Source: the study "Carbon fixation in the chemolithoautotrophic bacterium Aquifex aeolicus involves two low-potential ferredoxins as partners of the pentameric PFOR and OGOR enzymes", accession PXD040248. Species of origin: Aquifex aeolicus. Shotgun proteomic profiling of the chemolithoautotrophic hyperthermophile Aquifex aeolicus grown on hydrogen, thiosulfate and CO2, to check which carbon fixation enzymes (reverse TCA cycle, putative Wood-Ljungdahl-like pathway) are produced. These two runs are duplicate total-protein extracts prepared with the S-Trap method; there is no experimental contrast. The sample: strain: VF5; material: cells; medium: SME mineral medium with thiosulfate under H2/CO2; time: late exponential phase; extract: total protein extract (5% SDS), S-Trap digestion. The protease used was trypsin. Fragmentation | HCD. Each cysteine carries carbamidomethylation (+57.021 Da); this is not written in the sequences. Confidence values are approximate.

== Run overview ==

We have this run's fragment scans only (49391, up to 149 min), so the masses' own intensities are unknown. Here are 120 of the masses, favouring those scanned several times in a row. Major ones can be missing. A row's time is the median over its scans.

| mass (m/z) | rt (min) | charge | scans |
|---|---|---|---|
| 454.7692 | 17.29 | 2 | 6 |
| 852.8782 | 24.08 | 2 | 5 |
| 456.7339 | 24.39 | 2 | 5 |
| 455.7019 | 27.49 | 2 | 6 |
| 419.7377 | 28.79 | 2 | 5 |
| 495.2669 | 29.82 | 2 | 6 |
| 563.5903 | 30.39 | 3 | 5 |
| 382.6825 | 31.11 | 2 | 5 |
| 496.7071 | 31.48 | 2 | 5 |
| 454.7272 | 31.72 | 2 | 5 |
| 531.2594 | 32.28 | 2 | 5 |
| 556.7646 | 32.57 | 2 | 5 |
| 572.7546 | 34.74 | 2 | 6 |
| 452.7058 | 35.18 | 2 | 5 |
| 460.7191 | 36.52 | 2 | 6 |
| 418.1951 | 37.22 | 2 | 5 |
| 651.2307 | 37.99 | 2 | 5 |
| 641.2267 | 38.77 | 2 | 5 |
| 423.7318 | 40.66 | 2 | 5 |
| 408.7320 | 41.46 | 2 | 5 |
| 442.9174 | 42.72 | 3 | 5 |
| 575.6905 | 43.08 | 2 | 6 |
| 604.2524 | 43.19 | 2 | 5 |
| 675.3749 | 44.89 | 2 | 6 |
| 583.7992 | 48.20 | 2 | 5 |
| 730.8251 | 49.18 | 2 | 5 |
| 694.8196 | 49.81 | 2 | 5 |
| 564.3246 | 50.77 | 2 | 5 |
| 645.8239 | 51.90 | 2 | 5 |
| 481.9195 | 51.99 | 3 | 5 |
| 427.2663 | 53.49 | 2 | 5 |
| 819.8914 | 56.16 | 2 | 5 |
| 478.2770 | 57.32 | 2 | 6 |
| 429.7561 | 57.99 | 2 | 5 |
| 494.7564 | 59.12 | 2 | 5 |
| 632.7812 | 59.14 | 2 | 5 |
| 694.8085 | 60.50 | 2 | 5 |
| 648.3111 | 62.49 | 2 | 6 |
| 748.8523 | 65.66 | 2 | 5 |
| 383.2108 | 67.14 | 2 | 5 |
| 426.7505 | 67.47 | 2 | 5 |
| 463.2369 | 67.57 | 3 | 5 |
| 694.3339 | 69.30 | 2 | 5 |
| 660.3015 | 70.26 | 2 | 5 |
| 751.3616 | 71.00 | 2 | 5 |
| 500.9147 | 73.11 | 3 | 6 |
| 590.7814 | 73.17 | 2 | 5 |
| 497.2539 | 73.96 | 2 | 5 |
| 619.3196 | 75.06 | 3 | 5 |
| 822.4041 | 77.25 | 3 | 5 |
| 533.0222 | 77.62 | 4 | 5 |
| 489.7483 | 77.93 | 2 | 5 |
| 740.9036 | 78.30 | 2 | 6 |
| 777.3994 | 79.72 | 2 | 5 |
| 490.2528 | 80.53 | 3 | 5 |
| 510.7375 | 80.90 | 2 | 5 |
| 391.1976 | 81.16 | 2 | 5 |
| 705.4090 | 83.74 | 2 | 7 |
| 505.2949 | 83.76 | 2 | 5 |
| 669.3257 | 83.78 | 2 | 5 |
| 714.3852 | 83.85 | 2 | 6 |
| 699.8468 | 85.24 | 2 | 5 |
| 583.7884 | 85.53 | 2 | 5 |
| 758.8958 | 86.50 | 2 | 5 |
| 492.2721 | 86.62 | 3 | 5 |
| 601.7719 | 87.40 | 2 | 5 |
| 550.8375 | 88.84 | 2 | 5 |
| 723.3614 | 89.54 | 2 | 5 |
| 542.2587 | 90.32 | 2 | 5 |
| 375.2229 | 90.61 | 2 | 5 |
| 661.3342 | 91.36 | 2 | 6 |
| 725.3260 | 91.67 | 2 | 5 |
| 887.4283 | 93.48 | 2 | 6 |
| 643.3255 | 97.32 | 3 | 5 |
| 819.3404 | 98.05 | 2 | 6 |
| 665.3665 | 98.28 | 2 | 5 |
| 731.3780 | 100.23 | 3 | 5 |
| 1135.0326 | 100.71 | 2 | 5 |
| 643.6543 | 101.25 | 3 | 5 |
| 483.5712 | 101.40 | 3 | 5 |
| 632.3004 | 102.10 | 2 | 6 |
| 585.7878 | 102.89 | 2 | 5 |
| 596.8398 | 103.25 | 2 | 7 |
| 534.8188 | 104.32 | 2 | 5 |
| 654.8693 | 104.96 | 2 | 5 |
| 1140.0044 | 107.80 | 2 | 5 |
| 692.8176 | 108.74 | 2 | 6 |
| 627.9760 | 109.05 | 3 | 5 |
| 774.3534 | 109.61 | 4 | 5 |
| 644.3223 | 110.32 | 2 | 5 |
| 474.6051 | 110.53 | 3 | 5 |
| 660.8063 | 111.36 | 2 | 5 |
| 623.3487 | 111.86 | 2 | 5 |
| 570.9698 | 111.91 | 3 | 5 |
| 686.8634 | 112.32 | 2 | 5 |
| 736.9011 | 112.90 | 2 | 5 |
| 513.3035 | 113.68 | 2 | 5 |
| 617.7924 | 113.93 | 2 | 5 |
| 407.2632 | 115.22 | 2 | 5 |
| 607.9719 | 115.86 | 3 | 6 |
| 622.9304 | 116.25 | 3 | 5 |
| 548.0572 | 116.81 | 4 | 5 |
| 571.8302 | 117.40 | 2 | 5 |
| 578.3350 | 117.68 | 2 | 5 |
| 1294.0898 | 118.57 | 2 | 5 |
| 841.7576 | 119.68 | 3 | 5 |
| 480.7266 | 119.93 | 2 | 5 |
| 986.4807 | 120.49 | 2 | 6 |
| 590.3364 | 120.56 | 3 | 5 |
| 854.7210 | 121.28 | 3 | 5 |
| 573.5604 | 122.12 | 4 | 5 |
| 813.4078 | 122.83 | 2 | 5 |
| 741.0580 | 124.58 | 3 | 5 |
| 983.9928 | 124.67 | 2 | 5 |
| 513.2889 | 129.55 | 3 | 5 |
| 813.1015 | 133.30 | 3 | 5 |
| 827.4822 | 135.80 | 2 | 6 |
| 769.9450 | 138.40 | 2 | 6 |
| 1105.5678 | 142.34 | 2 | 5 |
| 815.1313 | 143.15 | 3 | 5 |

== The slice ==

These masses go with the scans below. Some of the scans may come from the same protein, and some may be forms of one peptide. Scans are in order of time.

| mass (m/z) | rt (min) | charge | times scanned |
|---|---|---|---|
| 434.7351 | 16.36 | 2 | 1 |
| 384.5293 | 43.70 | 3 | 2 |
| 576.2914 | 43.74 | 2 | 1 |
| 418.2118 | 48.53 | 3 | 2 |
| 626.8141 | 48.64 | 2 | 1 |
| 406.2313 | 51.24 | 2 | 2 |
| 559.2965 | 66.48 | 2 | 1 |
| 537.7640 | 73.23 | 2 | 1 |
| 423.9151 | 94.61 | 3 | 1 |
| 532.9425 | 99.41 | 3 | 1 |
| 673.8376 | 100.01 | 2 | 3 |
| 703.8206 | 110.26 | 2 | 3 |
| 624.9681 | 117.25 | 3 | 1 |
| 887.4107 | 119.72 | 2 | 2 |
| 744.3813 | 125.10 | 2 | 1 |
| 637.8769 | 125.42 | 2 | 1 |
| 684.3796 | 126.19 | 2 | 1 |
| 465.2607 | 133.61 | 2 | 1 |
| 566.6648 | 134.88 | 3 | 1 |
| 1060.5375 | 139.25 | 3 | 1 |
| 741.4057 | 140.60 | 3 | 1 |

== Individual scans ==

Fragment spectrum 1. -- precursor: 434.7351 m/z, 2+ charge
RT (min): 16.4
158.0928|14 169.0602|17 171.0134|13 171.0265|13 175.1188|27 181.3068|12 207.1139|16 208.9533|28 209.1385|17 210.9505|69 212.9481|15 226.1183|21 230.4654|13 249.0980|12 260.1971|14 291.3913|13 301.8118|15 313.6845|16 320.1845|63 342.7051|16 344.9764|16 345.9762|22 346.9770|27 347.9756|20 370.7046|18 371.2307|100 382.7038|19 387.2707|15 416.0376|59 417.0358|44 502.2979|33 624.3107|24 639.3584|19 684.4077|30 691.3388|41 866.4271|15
Candidate: GATHDVIR (fairly high, 90%)
Source protein: Type IV pilus assembly protein TapB (tapB, O67782)
Interpreted peaks: 175.1188 (y1); 387.2707 (y3); 502.2979 (y4); 639.3584 (y5); 320.1845 (y5^2); 370.7046 (y6^2); 158.0928 (y1-17)

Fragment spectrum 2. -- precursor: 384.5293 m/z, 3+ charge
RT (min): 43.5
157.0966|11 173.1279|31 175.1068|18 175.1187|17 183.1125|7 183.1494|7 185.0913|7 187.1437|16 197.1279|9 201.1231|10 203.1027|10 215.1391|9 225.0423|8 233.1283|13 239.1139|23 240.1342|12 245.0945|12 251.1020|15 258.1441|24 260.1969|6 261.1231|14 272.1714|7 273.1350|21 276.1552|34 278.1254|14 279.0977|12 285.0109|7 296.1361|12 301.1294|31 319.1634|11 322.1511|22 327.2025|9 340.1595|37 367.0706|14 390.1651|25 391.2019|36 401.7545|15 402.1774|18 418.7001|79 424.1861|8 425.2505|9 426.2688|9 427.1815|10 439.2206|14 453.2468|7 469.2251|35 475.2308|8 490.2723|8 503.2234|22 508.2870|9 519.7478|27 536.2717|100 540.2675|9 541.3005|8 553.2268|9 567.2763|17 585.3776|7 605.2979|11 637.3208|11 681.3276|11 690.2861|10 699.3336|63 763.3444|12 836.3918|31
Candidate: ITTHYPYEK (high, 99%)
Source protein: NADH-quinone oxidoreductase subunit I 2 (nuoI2, O67386)
Interpreted peaks: 276.1552 (y2); 439.2206 (y3); 536.2717 (y4); 699.3336 (y5); 836.3918 (y6); 418.7001 (y6^2); 469.2251 (y7^2); 519.7478 (y8^2); 215.1391 (b2); 453.2468 (b4); 258.1441 (y2-18); 681.3276 (y5-18); 197.1279 (b2-18); 187.1437 (a2); 425.2505 (a4); 175.1068 (int TT-28); 185.0913 (int TT-18); 203.1027 (int TT); 233.1283 (int YP-28); 239.1139 (int TH); 261.1231 (int YP); 273.1350 (int HY-28); 301.1294 (int HY); 322.1511 (int TTH-18); 340.1595 (int TTH); 390.1651 (int PYE); 402.1774 (int THY); 424.1861 (int YPY); 503.2234 (int TTHY); 553.2268 (int YPYE)

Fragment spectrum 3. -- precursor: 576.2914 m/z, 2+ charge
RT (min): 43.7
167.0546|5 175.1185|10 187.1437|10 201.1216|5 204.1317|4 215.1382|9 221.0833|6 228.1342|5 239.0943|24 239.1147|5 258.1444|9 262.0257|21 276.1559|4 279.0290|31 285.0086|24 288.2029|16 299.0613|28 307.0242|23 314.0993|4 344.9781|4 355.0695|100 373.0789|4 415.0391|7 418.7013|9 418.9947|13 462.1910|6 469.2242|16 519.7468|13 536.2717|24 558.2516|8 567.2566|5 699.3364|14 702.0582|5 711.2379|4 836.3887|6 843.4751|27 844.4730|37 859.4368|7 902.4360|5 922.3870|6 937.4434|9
Same neutral mass as scan 2, at another charge and at about the same time. The peaks in common include that scan's b2, y2, y4, y5, y6, y6^2, y7^2 and y8^2.
Candidate: ITTHYPYEK (high, 99%)
Source protein: NADH-quinone oxidoreductase subunit I 2 (nuoI2, O67386)
Interpreted peaks: 276.1559 (y2); 536.2717 (y4); 699.3364 (y5); 836.3887 (y6); 418.7013 (y6^2); 937.4434 (y7); 469.2242 (y7^2); 519.7468 (y8^2); 215.1382 (b2); 258.1444 (y2-18); 187.1437 (a2)

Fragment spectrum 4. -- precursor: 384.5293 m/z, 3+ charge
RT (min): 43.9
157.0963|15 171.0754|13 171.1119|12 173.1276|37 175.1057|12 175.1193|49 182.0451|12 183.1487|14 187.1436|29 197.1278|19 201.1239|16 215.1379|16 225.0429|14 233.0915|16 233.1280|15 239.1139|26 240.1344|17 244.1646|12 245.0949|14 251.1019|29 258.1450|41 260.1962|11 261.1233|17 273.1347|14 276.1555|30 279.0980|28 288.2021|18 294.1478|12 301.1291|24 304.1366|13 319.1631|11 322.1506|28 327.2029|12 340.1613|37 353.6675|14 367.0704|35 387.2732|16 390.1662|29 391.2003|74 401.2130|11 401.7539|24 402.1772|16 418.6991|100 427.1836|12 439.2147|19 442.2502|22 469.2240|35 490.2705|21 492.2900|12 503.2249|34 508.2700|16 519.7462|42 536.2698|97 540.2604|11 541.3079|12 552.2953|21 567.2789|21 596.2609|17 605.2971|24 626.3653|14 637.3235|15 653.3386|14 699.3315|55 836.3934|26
Same precursor as scan 2 and at about the same time. Recurring here: scan 2's y2, y3, y4, y5, y6, y6^2, y7^2 and y8^2.
Candidate: ITTHYPYEK (high, 99%)
Source protein: NADH-quinone oxidoreductase subunit I 2 (nuoI2, O67386)
Interpreted peaks: 276.1555 (y2); 439.2147 (y3); 536.2698 (y4); 699.3315 (y5); 836.3934 (y6); 418.6991 (y6^2); 469.2240 (y7^2); 519.7462 (y8^2); 215.1379 (b2); 258.1450 (y2-18); 197.1278 (b2-18); 187.1436 (a2); 322.1506 (int TTH-18); 340.1613 (int TTH); 390.1662 (int PYE); 402.1772 (int THY); 503.2249 (int TTHY)

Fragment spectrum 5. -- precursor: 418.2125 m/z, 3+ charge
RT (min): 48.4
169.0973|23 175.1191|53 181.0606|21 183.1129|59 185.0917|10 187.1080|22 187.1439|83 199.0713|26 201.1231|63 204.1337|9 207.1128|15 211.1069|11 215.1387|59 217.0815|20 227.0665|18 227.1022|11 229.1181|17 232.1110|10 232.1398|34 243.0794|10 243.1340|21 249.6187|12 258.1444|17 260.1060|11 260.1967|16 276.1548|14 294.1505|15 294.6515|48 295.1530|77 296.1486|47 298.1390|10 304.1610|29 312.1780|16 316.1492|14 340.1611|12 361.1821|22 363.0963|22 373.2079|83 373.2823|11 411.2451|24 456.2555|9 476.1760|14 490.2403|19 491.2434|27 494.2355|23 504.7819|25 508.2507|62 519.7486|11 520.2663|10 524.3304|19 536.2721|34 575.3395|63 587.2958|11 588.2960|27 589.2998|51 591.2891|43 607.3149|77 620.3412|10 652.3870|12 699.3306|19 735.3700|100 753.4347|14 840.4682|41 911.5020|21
Against scan 3, the neutral mass is about 101.05 Da heavier. The peaks in common include scan 3's y2, y4, y5 and y8^2.
Candidate: TITTHYPYEK (fairly high, 90%)
Source protein: NADH-quinone oxidoreductase subunit I 2 (nuoI2, O67386)
Interpreted peaks: 276.1548 (y2); 536.2721 (y4); 699.3306 (y5); 519.7486 (y8^2); 215.1387 (b2); 258.1444 (y2-18); 211.1069 (y3-18^2); 187.1439 (a2)
Probable second peptide in the scan: IEPASTQIVHR/3 at m/z 417.57, with 175.1191 (y1); 243.1340 (b2); 312.1780 (y2); 411.2451 (y3); 524.3304 (y4); 652.3870 (y5); 753.4347 (y6); 840.4682 (y7); 911.5020 (y8)

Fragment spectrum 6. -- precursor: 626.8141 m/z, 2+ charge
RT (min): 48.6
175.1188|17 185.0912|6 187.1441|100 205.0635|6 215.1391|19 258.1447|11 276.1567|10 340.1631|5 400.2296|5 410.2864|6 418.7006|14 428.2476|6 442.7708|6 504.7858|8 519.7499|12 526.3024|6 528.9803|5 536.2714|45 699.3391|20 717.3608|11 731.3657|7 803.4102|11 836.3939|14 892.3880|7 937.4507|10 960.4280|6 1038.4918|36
Same neutral mass as scan 5, at another charge and at about the same time. Recurring here: scan 5's b2, y2, y4, y5 and y8^2.
Candidate: TITTHYPYEK (high, 99%)
Source protein: NADH-quinone oxidoreductase subunit I 2 (nuoI2, O67386)
Interpreted peaks: 276.1567 (y2); 536.2714 (y4); 699.3391 (y5); 836.3939 (y6); 418.7006 (y6^2); 937.4507 (y7); 1038.4918 (y8); 519.7499 (y8^2); 215.1391 (b2); 717.3608 (b6); 258.1447 (y2-18); 187.1441 (a2); 340.1631 (int TTH)

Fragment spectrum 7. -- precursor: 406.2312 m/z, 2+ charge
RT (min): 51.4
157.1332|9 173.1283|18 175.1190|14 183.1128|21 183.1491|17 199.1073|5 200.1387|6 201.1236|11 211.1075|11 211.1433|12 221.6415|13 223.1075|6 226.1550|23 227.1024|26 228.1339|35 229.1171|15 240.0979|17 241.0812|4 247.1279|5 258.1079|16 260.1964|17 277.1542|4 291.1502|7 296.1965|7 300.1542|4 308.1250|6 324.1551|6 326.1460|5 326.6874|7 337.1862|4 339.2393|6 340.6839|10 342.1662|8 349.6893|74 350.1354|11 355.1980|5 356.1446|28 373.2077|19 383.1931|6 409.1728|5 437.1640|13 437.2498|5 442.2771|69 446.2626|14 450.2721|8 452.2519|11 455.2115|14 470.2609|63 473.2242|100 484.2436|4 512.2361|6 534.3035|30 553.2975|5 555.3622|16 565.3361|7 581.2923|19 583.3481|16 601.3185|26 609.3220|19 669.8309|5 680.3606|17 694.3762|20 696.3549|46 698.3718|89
Candidate: LPKPEEV (high, 98%)
Source protein: NADH-quinone oxidoreductase subunit I 2 (nuoI2, O67386)
Interpreted peaks: 247.1279 (y2); 473.2242 (y4); 601.3185 (y5); 698.3718 (y6); 349.6893 (y6^2); 211.1433 (b2); 339.2393 (b3); 565.3361 (b5); 694.3762 (b6); 229.1171 (y2-18); 455.2115 (y4-18); 680.3606 (y6-18); 340.6839 (y6-18^2); 183.1491 (a2); 337.1862 (int KPE-18); 355.1980 (int KPE); 356.1446 (int PEE); 452.2519 (int PKPE); 484.2436 (int KPEE); 581.2923 (int PKPEE)

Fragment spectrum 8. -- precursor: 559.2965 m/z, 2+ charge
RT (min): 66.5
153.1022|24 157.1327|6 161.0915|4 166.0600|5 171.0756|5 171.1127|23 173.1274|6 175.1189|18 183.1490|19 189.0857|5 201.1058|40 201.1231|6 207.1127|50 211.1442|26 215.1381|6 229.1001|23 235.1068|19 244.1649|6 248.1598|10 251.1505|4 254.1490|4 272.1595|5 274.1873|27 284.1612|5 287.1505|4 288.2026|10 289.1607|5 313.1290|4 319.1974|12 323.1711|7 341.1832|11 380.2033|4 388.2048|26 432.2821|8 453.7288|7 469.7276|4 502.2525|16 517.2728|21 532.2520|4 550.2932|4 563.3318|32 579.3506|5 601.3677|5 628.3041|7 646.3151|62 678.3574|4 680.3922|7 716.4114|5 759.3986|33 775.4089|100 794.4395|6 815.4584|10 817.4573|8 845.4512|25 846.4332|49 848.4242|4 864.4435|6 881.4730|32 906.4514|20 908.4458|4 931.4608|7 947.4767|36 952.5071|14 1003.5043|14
Candidate: GITSIEEVNR (high, 99%)
Source protein: Type IV pilus assembly protein TapB (tapB, O67782)
Interpreted peaks: 175.1189 (y1); 289.1607 (y2); 517.2728 (y4); 646.3151 (y5); 759.3986 (y6); 380.2033 (y6^2); 846.4332 (y7); 947.4767 (y8); 171.1127 (b2); 272.1595 (b3); 628.3041 (y5-18); 153.1022 (b2-18); 254.1490 (b3-18); 341.1832 (b4-18); 244.1649 (a3); 550.2932 (parent-18^2)

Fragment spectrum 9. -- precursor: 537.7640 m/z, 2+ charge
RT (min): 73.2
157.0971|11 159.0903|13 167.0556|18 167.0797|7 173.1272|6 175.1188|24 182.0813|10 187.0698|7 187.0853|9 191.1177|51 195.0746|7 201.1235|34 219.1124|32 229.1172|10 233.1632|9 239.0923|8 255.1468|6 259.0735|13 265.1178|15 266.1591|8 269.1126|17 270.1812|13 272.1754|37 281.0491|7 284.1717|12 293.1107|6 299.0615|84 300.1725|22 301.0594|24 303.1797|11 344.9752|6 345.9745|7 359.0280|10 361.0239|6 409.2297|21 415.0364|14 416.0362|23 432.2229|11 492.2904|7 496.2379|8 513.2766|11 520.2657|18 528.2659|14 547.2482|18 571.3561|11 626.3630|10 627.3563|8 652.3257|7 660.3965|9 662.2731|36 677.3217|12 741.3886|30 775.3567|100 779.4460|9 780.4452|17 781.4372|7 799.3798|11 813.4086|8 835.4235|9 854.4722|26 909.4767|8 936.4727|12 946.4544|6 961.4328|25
Candidate: IWIDDEQR (high, 99%)
Source protein: NADH-quinone oxidoreductase subunit I 2 (nuoI2, O67386)
Interpreted peaks: 175.1188 (y1); 303.1797 (y2); 432.2229 (y3); 547.2482 (y4); 662.2731 (y5); 775.3567 (y6); 961.4328 (y7); 300.1725 (b2); 265.1178 (y4-18^2); 272.1754 (a2); 159.0903 (Imm-W)

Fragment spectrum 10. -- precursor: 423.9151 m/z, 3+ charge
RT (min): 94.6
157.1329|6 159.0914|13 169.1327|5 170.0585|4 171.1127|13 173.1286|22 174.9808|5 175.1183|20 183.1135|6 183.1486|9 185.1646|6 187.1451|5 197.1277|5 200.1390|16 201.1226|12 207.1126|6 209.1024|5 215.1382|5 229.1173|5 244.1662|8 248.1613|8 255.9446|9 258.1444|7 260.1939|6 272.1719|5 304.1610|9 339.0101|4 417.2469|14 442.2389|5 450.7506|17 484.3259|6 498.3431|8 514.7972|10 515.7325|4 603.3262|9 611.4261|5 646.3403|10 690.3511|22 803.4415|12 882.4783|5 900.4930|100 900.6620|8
Candidate: VAAKPLSWLER (high, 99%)
Source protein: NADH-quinone oxidoreductase subunit I 2 (nuoI2, O67386)
Interpreted peaks: 175.1183 (y1); 304.1610 (y2); 417.2469 (y3); 603.3262 (y4); 690.3511 (y5); 803.4415 (y6); 900.4930 (y7); 450.7506 (y7^2); 514.7972 (y8^2); 171.1127 (b2); 882.4783 (y7-18); 442.2389 (y7-17^2); 173.1286 (int LS-28); 183.1135 (int LS-18); 200.1390 (int AK); 201.1226 (int LS); 159.0914 (Imm-W)

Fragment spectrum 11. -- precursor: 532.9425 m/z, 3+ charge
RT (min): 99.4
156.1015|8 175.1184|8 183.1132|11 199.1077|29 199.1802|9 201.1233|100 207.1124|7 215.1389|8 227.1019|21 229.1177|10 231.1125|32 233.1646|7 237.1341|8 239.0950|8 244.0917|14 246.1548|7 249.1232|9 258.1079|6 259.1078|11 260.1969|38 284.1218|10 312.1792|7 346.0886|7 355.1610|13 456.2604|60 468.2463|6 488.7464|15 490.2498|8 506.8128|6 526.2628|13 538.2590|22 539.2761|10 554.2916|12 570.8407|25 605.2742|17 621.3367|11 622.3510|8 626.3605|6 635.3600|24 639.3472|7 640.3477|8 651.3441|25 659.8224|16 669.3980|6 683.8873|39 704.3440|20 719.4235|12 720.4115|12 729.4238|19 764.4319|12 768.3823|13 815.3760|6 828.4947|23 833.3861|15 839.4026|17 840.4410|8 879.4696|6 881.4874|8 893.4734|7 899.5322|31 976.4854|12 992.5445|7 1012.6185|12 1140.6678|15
Candidate: TAVHEILEVDDDIK (high, 99%)
Source protein: Type IV pilus assembly protein TapB (tapB, O67782)
Interpreted peaks: 260.1969 (y2); 490.2498 (y4); 605.2742 (y5); 704.3440 (y6); 833.3861 (y7); 538.2590 (b5); 651.3441 (b6); 764.4319 (b7); 893.4734 (b8); 992.5445 (b9); 554.2916 (b10^2); 815.3760 (y7-18)
Probable second peptide in the scan: DIPEGALAVSRPELK/3 at m/z 532.30, with 229.1177 (b2); 729.4238 (y6); 828.4947 (y7); 899.5322 (y8); 1012.6185 (y9); 1140.6678 (y11)

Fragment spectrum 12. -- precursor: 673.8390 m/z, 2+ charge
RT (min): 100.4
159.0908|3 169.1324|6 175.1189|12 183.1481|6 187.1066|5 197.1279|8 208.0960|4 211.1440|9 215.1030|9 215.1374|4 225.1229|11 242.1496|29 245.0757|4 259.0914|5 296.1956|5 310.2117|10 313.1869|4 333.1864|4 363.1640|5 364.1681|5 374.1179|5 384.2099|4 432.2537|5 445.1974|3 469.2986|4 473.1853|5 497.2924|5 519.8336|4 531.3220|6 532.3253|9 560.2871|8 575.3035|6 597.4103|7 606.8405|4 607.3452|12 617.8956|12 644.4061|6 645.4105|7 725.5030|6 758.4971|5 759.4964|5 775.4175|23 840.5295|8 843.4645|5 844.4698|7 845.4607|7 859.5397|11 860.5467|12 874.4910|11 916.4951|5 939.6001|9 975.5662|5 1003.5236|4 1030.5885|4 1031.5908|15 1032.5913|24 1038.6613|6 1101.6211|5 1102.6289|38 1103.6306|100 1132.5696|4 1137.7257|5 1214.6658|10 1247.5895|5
Candidate: VDEEVSLDEALK (fairly high, 90%)
Source protein: Type IV pilus assembly protein TapB (tapB, O67782)
Interpreted peaks: 575.3035 (y5); 775.4175 (y7); 874.4910 (y8); 1003.5236 (y9); 1132.5696 (y10); 1247.5895 (y11); 215.1030 (b2); 473.1853 (b4); 187.1066 (a2)
Probable second peptide in the scan: LPVVVDKPVLIR/2 at m/z 674.44, with 175.1189 (y1); 211.1440 (b2); 310.2117 (b3); 597.4103 (y5); 725.5030 (y6); 840.5295 (y7); 939.6001 (y8); 1038.6613 (y9); 1137.7257 (y10)

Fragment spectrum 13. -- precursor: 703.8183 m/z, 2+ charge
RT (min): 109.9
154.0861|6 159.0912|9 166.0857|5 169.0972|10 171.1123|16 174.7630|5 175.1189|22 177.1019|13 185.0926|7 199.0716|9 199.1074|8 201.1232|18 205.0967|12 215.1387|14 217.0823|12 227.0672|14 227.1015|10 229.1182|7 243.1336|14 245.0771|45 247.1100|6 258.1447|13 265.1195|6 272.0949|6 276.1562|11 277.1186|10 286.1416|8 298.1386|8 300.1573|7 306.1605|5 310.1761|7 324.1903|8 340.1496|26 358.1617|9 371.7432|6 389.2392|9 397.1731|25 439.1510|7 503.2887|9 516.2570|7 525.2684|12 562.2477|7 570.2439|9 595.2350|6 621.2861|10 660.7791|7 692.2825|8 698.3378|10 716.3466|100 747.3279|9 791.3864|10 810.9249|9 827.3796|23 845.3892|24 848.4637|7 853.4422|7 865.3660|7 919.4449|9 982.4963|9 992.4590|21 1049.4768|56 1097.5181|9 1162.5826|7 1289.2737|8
Candidate: EDLGFEPDDLEK (high, 99%)
Source protein: Type IV pilus assembly protein TapB (tapB, O67782)
Interpreted peaks: 276.1562 (y2); 389.2392 (y3); 716.3466 (y6); 845.3892 (y7); 992.4590 (y8); 1049.4768 (y9); 245.0771 (b2); 358.1617 (b3); 562.2477 (b5); 258.1447 (y2-18); 698.3378 (y6-18); 827.3796 (y7-18); 227.0672 (b2-18); 340.1496 (b3-18); 397.1731 (b4-18); 217.0823 (a2); 171.1123 (int LG); 177.1019 (int GF-28); 199.1074 (int EP-28); 201.1232 (int DL-28); 205.0967 (int GF); 215.1387 (int LE-28); 227.1015 (int EP); 229.1182 (int DL); 243.1336 (int LE); 277.1186 (int FE); 286.1416 (int DLG); 570.2439 (int PDDLE)

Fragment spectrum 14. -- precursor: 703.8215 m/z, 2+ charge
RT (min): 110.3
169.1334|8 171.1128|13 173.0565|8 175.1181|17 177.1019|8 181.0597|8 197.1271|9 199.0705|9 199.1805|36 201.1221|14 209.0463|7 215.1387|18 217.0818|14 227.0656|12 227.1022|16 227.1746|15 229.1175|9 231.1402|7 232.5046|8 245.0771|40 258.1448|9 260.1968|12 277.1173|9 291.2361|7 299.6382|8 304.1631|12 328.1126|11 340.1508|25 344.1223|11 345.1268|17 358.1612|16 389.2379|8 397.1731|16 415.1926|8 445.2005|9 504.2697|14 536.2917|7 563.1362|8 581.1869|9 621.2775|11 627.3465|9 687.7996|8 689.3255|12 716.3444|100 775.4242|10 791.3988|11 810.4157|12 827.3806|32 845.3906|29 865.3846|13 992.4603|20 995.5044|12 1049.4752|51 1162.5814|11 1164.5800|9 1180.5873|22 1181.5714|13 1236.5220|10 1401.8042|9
The same precursor as scan 13 and at about the same time. Shared peaks include scan 13's b2, b3, y3, y6, y7, y8 and y9.
Candidate: EDLGFEPDDLEK (high, 99%)
Source protein: Type IV pilus assembly protein TapB (tapB, O67782)
Interpreted peaks: 389.2379 (y3); 504.2697 (y4); 716.3444 (y6); 845.3906 (y7); 992.4603 (y8); 1049.4752 (y9); 1162.5814 (y10); 245.0771 (b2); 358.1612 (b3); 258.1448 (y2-18); 827.3806 (y7-18); 227.0656 (b2-18); 340.1508 (b3-18); 397.1731 (b4-18); 217.0818 (a2); 171.1128 (int LG); 201.1221 (int DL-28); 227.1022 (int EP); 229.1175 (int DL); 277.1173 (int FE); 328.1126 (int PDD)

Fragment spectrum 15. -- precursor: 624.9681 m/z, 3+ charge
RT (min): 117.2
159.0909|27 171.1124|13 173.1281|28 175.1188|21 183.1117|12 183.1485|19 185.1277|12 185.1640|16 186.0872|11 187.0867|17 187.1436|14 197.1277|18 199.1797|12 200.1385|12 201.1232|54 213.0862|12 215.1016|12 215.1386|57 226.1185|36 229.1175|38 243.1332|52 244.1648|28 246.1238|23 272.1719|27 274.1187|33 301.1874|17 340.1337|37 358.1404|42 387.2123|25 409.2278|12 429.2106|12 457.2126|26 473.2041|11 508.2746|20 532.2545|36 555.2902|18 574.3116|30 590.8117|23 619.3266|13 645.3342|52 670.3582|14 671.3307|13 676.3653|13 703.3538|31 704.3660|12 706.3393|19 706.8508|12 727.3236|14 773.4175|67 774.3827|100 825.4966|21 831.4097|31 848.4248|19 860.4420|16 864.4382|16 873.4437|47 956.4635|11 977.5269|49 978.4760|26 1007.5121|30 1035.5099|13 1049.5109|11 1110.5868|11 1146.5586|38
Candidate: VDGTEPQPAFQEWVNR (high, 99%)
Source protein: NADH-quinone oxidoreductase subunit I 2 (nuoI2, O67386)
Interpreted peaks: 175.1188 (y1); 574.3116 (y4); 703.3538 (y5); 831.4097 (y6); 978.4760 (y7); 1049.5109 (y8); 1146.5586 (y9); 215.1016 (b2); 727.3236 (b7); 159.0909 (Imm-W)

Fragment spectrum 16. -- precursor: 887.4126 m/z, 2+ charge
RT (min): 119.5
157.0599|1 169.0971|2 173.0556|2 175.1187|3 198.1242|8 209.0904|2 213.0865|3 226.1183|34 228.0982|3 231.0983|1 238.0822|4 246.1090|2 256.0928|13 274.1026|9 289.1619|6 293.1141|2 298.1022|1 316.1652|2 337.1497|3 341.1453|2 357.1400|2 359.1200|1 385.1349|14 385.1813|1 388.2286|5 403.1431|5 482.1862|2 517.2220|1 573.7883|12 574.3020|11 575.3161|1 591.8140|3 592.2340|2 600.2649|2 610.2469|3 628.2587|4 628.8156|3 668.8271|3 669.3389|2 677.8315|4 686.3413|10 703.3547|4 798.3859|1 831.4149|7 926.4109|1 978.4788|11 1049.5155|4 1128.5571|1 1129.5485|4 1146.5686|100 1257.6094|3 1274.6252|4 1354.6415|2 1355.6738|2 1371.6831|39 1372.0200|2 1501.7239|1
Relative to scan 15, the neutral mass is about 99.07 Da lighter. Shared peaks include scan 15's y1, y4, y5, y6, y7, y8 and y9. Moved by the same mass: that scan's b7 to 628.2587 (b6 here).
Candidate: DGTEPQPAFQEWVNR (high, 99%)
Source protein: NADH-quinone oxidoreductase subunit I 2 (nuoI2, O67386)
Interpreted peaks: 175.1187 (y1); 289.1619 (y2); 388.2286 (y3); 574.3020 (y4); 703.3547 (y5); 831.4149 (y6); 978.4788 (y7); 1049.5155 (y8); 1146.5686 (y9); 573.7883 (y9^2); 1274.6252 (y10); 1371.6831 (y11); 686.3413 (y11^2); 173.0556 (b2); 274.1026 (b3); 403.1431 (b4); 628.2587 (b6); 1128.5571 (y9-18); 1129.5485 (y9-17); 1257.6094 (y10-17); 628.8156 (y10-18^2); 1354.6415 (y11-17); 677.8315 (y11-17^2); 256.0928 (b3-18); 385.1349 (b4-18); 482.1862 (b5-18); 610.2469 (b6-18); 246.1090 (a3); 600.2649 (a6); 169.0971 (int PA); 198.1242 (int PQ-28); 213.0865 (int TE-18); 226.1183 (int PQ); 231.0983 (int TE); 316.1652 (int PAF); 669.3389 (int PQPAFQ)

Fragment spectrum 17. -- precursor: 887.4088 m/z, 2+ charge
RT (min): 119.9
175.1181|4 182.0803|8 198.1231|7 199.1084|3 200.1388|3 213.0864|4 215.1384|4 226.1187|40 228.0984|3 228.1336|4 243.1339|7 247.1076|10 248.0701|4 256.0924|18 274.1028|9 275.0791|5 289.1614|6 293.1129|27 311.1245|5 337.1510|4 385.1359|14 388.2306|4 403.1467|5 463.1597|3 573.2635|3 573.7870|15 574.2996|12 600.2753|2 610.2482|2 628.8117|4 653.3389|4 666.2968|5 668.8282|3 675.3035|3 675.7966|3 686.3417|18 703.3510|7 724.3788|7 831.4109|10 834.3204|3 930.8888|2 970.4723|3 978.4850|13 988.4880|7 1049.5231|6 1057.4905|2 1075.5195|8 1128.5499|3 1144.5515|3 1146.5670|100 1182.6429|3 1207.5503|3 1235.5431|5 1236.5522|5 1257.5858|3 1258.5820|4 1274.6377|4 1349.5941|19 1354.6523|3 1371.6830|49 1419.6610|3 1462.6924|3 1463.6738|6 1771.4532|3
Same precursor as scan 16 and at about the same time. Shared peaks include that scan's y6, y7, y8, y9, y9^2, y10, y11 and y11^2.
Candidate: DGTEPQPAFQEWVNR (high, 99%)
Source protein: NADH-quinone oxidoreductase subunit I 2 (nuoI2, O67386)
Interpreted peaks: 175.1181 (y1); 289.1614 (y2); 388.2306 (y3); 574.2996 (y4); 703.3510 (y5); 831.4109 (y6); 978.4850 (y7); 1049.5231 (y8); 1146.5670 (y9); 573.7870 (y9^2); 1274.6377 (y10); 1371.6830 (y11); 686.3417 (y11^2); 274.1028 (b3); 403.1467 (b4); 1128.5499 (y9-18); 1257.5858 (y10-17); 628.8117 (y10-18^2); 1354.6523 (y11-17); 256.0924 (b3-18); 385.1359 (b4-18); 610.2482 (b6-18); 198.1231 (int PQ-28); 226.1187 (int PQ); 573.2635 (int PAFQE); 1258.5820 (y10-17 isotope)

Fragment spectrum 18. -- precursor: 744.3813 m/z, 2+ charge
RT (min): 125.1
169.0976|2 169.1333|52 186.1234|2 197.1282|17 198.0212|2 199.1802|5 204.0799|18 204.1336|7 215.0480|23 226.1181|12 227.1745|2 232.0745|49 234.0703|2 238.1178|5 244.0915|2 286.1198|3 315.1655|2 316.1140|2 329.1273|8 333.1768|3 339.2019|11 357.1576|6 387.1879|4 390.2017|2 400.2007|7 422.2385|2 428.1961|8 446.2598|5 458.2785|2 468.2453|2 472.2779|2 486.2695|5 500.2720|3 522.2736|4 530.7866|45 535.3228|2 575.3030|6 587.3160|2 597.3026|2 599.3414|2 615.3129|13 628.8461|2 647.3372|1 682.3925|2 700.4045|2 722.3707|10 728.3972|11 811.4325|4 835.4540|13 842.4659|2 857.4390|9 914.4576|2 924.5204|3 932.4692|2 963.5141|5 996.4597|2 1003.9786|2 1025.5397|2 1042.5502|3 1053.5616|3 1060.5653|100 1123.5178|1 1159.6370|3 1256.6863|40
Candidate: ACPVPQLFEIEGK (high, 99%)
Source protein: NADH-quinone oxidoreductase subunit I 2 (nuoI2, O67386)
Interpreted peaks: 204.1336 (y2); 333.1768 (y3); 446.2598 (y4); 575.3030 (y5); 722.3707 (y6); 835.4540 (y7); 963.5141 (y8); 1060.5653 (y9); 530.7866 (y9^2); 1159.6370 (y10); 1256.6863 (y11); 628.8461 (y11^2); 232.0745 (b2); 329.1273 (b3); 428.1961 (b4); 186.1234 (y2-18); 315.1655 (y3-18); 1042.5502 (y9-18); 522.2736 (y9-17^2); 204.0799 (a2); 400.2007 (a4); 169.1333 (int PV-28); 197.1282 (int PV); 226.1181 (int PQ); 339.2019 (int PQL); 357.1576 (int CPV); 390.2017 (int LFE); 422.2385 (int PVPQ); 486.2695 (int PQLF); 535.3228 (int PVPQL); 615.3129 (int PQLFE); 682.3925 (int PVPQLF); 728.3972 (int PQLFEI)

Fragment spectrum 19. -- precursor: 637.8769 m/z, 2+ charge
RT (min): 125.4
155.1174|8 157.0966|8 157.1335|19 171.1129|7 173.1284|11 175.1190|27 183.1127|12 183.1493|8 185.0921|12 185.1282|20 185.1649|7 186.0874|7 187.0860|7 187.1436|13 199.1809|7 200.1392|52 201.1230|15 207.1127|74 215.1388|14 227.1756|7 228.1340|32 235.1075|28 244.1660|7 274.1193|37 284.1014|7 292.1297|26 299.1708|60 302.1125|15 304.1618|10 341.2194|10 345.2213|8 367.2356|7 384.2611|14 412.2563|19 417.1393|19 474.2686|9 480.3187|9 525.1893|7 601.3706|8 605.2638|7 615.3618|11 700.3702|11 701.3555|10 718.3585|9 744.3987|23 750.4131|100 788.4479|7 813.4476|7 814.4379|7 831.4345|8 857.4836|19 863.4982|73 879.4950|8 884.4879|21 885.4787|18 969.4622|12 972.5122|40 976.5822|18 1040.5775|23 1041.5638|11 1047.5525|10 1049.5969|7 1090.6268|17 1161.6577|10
Candidate: LANLIIYEAVR (high, 99%)
Source protein: Type IV pilus assembly protein TapB (tapB, O67782)
Interpreted peaks: 175.1190 (y1); 345.2213 (y3); 474.2686 (y4); 750.4131 (y6); 863.4982 (y7); 976.5822 (y8); 1090.6268 (y9); 1161.6577 (y10); 185.1282 (b2); 299.1708 (b3); 412.2563 (b4); 157.1335 (a2); 384.2611 (a4); 341.2194 (int NLI)
Probable second peptide in the scan: SFGVAINYYIK/2 at m/z 637.84, with 235.1075 (b2); 292.1297 (b3); 700.3702 (y5); 813.4476 (y6); 884.4879 (y7); 1040.5775 (y9)

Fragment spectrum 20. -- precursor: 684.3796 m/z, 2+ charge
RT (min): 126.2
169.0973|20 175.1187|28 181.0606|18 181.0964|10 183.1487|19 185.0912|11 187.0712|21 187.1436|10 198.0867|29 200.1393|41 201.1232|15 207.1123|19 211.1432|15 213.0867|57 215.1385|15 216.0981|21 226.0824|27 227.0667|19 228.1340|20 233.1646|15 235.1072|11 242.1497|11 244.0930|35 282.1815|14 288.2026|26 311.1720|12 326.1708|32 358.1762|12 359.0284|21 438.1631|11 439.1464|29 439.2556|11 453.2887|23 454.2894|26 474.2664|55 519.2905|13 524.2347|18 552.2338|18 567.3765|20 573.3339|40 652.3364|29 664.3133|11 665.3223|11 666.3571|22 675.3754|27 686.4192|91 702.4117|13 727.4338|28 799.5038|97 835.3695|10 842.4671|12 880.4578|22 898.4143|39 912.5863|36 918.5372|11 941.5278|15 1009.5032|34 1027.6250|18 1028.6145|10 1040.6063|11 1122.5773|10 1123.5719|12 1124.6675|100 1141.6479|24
Candidate: QDPDIILVGEIR (high, 99%)
Source protein: Type IV pilus assembly protein TapB (tapB, O67782)
Interpreted peaks: 175.1187 (y1); 288.2026 (y2); 474.2664 (y4); 573.3339 (y5); 686.4192 (y6); 799.5038 (y7); 912.5863 (y8); 1124.6675 (y10); 244.0930 (b2); 226.0824 (b2-18); 227.0667 (b2-17); 438.1631 (b4-18); 439.1464 (b4-17); 552.2338 (b5-17); 216.0981 (a2); 675.3754 (parent-18^2); 185.0912 (int DP-28); 187.0712 (int GE); 213.0867 (int DP); 326.1708 (int PDI); 439.2556 (int PDII)

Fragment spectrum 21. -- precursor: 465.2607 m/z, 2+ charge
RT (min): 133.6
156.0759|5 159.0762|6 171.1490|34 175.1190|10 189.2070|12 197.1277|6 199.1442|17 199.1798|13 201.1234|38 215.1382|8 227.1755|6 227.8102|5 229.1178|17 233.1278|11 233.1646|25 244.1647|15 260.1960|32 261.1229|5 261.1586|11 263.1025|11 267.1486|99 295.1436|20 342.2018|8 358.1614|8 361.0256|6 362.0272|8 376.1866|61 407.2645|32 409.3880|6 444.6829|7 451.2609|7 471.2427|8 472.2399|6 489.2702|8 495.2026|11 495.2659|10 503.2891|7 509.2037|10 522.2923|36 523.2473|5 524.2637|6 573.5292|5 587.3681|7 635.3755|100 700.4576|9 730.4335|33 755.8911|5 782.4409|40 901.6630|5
Candidate: FFIDFIK (fairly high, 95%); else FFLDFLK (very low, 5%)
Source protein: NADH-quinone oxidoreductase subunit I 2 (nuoI2, O67386) (or a close relative)
Interpreted peaks (best match): 260.1960 (y2); 407.2645 (y3); 522.2923 (y4); 635.3755 (y5); 782.4409 (y6); 295.1436 (b2); 267.1486 (a2); 201.1234 (int ID-28); 229.1178 (int ID); 233.1646 (int FI-28); 261.1586 (int FI); 263.1025 (int DF); 376.1866 (int FID); 489.2702 (int IDFI)

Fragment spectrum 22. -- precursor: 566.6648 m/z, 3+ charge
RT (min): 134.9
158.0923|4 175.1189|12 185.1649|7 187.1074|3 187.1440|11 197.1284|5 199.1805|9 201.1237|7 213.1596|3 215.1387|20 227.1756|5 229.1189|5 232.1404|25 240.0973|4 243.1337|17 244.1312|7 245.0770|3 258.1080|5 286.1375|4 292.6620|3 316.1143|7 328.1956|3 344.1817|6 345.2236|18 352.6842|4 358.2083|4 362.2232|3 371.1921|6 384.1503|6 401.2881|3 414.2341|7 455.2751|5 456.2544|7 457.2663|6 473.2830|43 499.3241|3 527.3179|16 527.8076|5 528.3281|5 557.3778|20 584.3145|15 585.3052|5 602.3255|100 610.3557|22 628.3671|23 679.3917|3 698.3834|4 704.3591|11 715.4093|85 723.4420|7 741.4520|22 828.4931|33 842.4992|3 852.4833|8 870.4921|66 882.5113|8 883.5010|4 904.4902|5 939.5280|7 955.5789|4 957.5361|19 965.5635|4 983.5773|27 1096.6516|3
Candidate: KDAVLTLEILEQIGR (high, 99%)
Source protein: NADH-quinone oxidoreductase subunit I 2 (nuoI2, O67386)
Interpreted peaks: 175.1189 (y1); 232.1404 (y2); 345.2236 (y3); 473.2830 (y4); 602.3255 (y5); 715.4093 (y6); 358.2083 (y6^2); 828.4931 (y7); 957.5361 (y8); 244.1312 (b2); 414.2341 (b4); 527.3179 (b5); 628.3671 (b6); 741.4520 (b7); 870.4921 (b8); 983.5773 (b9); 1096.6516 (b10); 158.0923 (y1-17); 328.1956 (y3-17); 455.2751 (y4-18); 456.2544 (y4-17); 584.3145 (y5-18); 292.6620 (y5-18^2); 698.3834 (y6-17); 939.5280 (y8-18); 610.3557 (b6-18); 723.4420 (b7-18); 362.2232 (b7-18^2); 852.4833 (b8-18); 965.5635 (b9-18); 499.3241 (a5); 842.4992 (a8); 955.5789 (a9); 185.1649 (int VL-28); 187.1440 (int LT-28); 197.1284 (int LT-18); 199.1805 (int IL-28); 213.1596 (int VL); 215.1387 (int LT); 227.1756 (int IL); 240.0973 (int EQ-18); 243.1337 (int LE); 258.1080 (int EQ); 286.1375 (int DAV); 344.1817 (int TLE); 371.1921 (int LEQ); 457.2663 (int LTLE)

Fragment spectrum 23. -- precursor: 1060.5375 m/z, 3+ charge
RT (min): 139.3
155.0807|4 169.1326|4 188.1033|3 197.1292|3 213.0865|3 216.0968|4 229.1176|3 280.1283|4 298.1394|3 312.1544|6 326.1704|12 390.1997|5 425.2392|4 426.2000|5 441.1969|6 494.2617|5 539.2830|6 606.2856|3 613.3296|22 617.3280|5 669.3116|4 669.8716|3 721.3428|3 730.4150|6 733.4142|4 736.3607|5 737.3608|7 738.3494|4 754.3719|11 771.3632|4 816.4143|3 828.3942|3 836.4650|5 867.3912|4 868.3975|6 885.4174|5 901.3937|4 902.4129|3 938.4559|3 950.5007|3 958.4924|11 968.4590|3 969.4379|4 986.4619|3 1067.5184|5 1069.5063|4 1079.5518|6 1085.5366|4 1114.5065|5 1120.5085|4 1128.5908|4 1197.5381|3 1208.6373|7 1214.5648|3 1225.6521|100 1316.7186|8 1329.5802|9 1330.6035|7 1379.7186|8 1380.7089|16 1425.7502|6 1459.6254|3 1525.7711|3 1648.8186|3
Candidate: NTPDVNIMTVEDPVEVSIPGINQVQVNEK isolated at M+1 (high, 99%)
Source protein: Type IV pilus assembly protein TapB (tapB, O67782)
Interpreted peaks: 390.1997 (y3); 617.3280 (y5); 958.4924 (y8); 1128.5908 (y10); 1225.6521 (y11); 613.3296 (y11^2); 669.8716 (y12^2); 1425.7502 (y13); 216.0968 (b2); 754.3719 (b7); 885.4174 (b8); 986.4619 (b9); 1085.5366 (b10); 1214.5648 (b11); 1329.5802 (b12); 1208.6373 (y11-17); 736.3607 (b7-18); 737.3608 (b7-17); 867.3912 (b8-18); 868.3975 (b8-17); 968.4590 (b9-18); 969.4379 (b9-17); 1067.5184 (b10-18); 1197.5381 (b11-17); 188.1033 (a2); 155.0807 (int PG); 169.1326 (int PV-28); 197.1292 (int PV); 213.0865 (int PD); 229.1176 (int VE); 312.1544 (int PDV); 326.1704 (int PVE); 425.2392 (int PVEV); 426.2000 (int PDVN); 441.1969 (int VEDP); 539.2830 (int PDVNI)

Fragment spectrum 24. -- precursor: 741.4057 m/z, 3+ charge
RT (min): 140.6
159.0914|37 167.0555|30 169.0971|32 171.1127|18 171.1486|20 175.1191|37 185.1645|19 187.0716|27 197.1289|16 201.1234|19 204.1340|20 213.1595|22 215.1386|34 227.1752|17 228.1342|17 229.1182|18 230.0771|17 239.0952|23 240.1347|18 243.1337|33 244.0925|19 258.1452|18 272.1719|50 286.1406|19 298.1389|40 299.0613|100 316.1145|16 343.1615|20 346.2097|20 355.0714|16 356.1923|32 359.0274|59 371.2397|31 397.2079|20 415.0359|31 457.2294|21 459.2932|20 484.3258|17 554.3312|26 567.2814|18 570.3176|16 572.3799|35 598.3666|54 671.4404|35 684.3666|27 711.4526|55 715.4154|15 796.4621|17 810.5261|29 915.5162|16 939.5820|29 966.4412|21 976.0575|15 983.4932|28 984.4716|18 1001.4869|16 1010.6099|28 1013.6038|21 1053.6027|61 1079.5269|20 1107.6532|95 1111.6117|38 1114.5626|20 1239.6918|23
Candidate: VVEEINTSEIPAEVLNIVPR isolated at M+1 (high, 99%)
Source protein: Type IV pilus assembly protein TapB (tapB, O67782)
Interpreted peaks: 175.1191 (y1); 272.1719 (y2); 371.2397 (y3); 484.3258 (y4); 598.3666 (y5); 711.4526 (y6); 810.5261 (y7); 1010.6099 (y9); 1107.6532 (y10); 554.3312 (y10^2); 457.2294 (b4); 570.3176 (b5); 684.3666 (b6); 1001.4869 (b9); 1114.5626 (b10); 171.1486 (a2); 298.1389 (int PAE); 397.2079 (int PAEV)

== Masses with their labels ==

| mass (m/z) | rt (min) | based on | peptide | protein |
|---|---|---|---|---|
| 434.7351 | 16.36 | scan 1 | GATHDVIR | tapB |
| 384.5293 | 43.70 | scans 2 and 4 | ITTHYPYEK | nuoI2 |
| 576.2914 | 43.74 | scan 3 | ITTHYPYEK | nuoI2 |
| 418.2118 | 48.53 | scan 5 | TITTHYPYEK | nuoI2 |
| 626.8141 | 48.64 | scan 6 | TITTHYPYEK | nuoI2 |
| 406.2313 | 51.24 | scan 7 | LPKPEEV | nuoI2 |
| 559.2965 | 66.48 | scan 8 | GITSIEEVNR | tapB |
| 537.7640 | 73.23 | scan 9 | IWIDDEQR | nuoI2 |
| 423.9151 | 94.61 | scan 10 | VAAKPLSWLER | nuoI2 |
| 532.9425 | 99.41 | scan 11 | TAVHEILEVDDDIK | tapB |
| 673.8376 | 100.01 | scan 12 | VDEEVSLDEALK | tapB |
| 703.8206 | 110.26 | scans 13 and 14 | EDLGFEPDDLEK | tapB |
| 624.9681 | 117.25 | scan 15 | VDGTEPQPAFQEWVNR | nuoI2 |
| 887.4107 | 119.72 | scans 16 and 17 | DGTEPQPAFQEWVNR | nuoI2 |
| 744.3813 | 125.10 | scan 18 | ACPVPQLFEIEGK | nuoI2 |
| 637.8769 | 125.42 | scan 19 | LANLIIYEAVR | tapB |
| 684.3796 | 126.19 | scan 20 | QDPDIILVGEIR | tapB |
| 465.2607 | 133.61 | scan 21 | FFIDFIK | nuoI2 (or a close relative) |
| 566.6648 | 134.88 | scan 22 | KDAVLTLEILEQIGR | nuoI2 |
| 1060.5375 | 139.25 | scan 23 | NTPDVNIMTVEDPVEVSIPGINQVQVNEK isolated at M+1 | tapB |
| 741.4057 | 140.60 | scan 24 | VVEEINTSEIPAEVLNIVPR isolated at M+1 | tapB |

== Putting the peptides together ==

- Scans 1, 8, 11, 12, 13, 14, 19, 20, 23 and 24: 9 peptides of Type IV pilus assembly protein TapB (tapB, O67782). These scans cover residues 64-83, 163-174, 184-194, 296-307, 341-369, 384-395, 505-518, 524-531 and 553-562 of its 566 residues.
- Scans 2, 3, 4, 5, 6, 7, 9, 10, 15, 16, 17, 18, 21 and 22: 10 peptides of NADH-quinone oxidoreductase subunit I 2 (nuoI2, O67386). These scans cover residues 5-15, 17-23, 36-45, 61-76, 97-109, 157-171, 184-191 and 202-208 of its 208 residues. 1 of the peptides could also come from a close relative.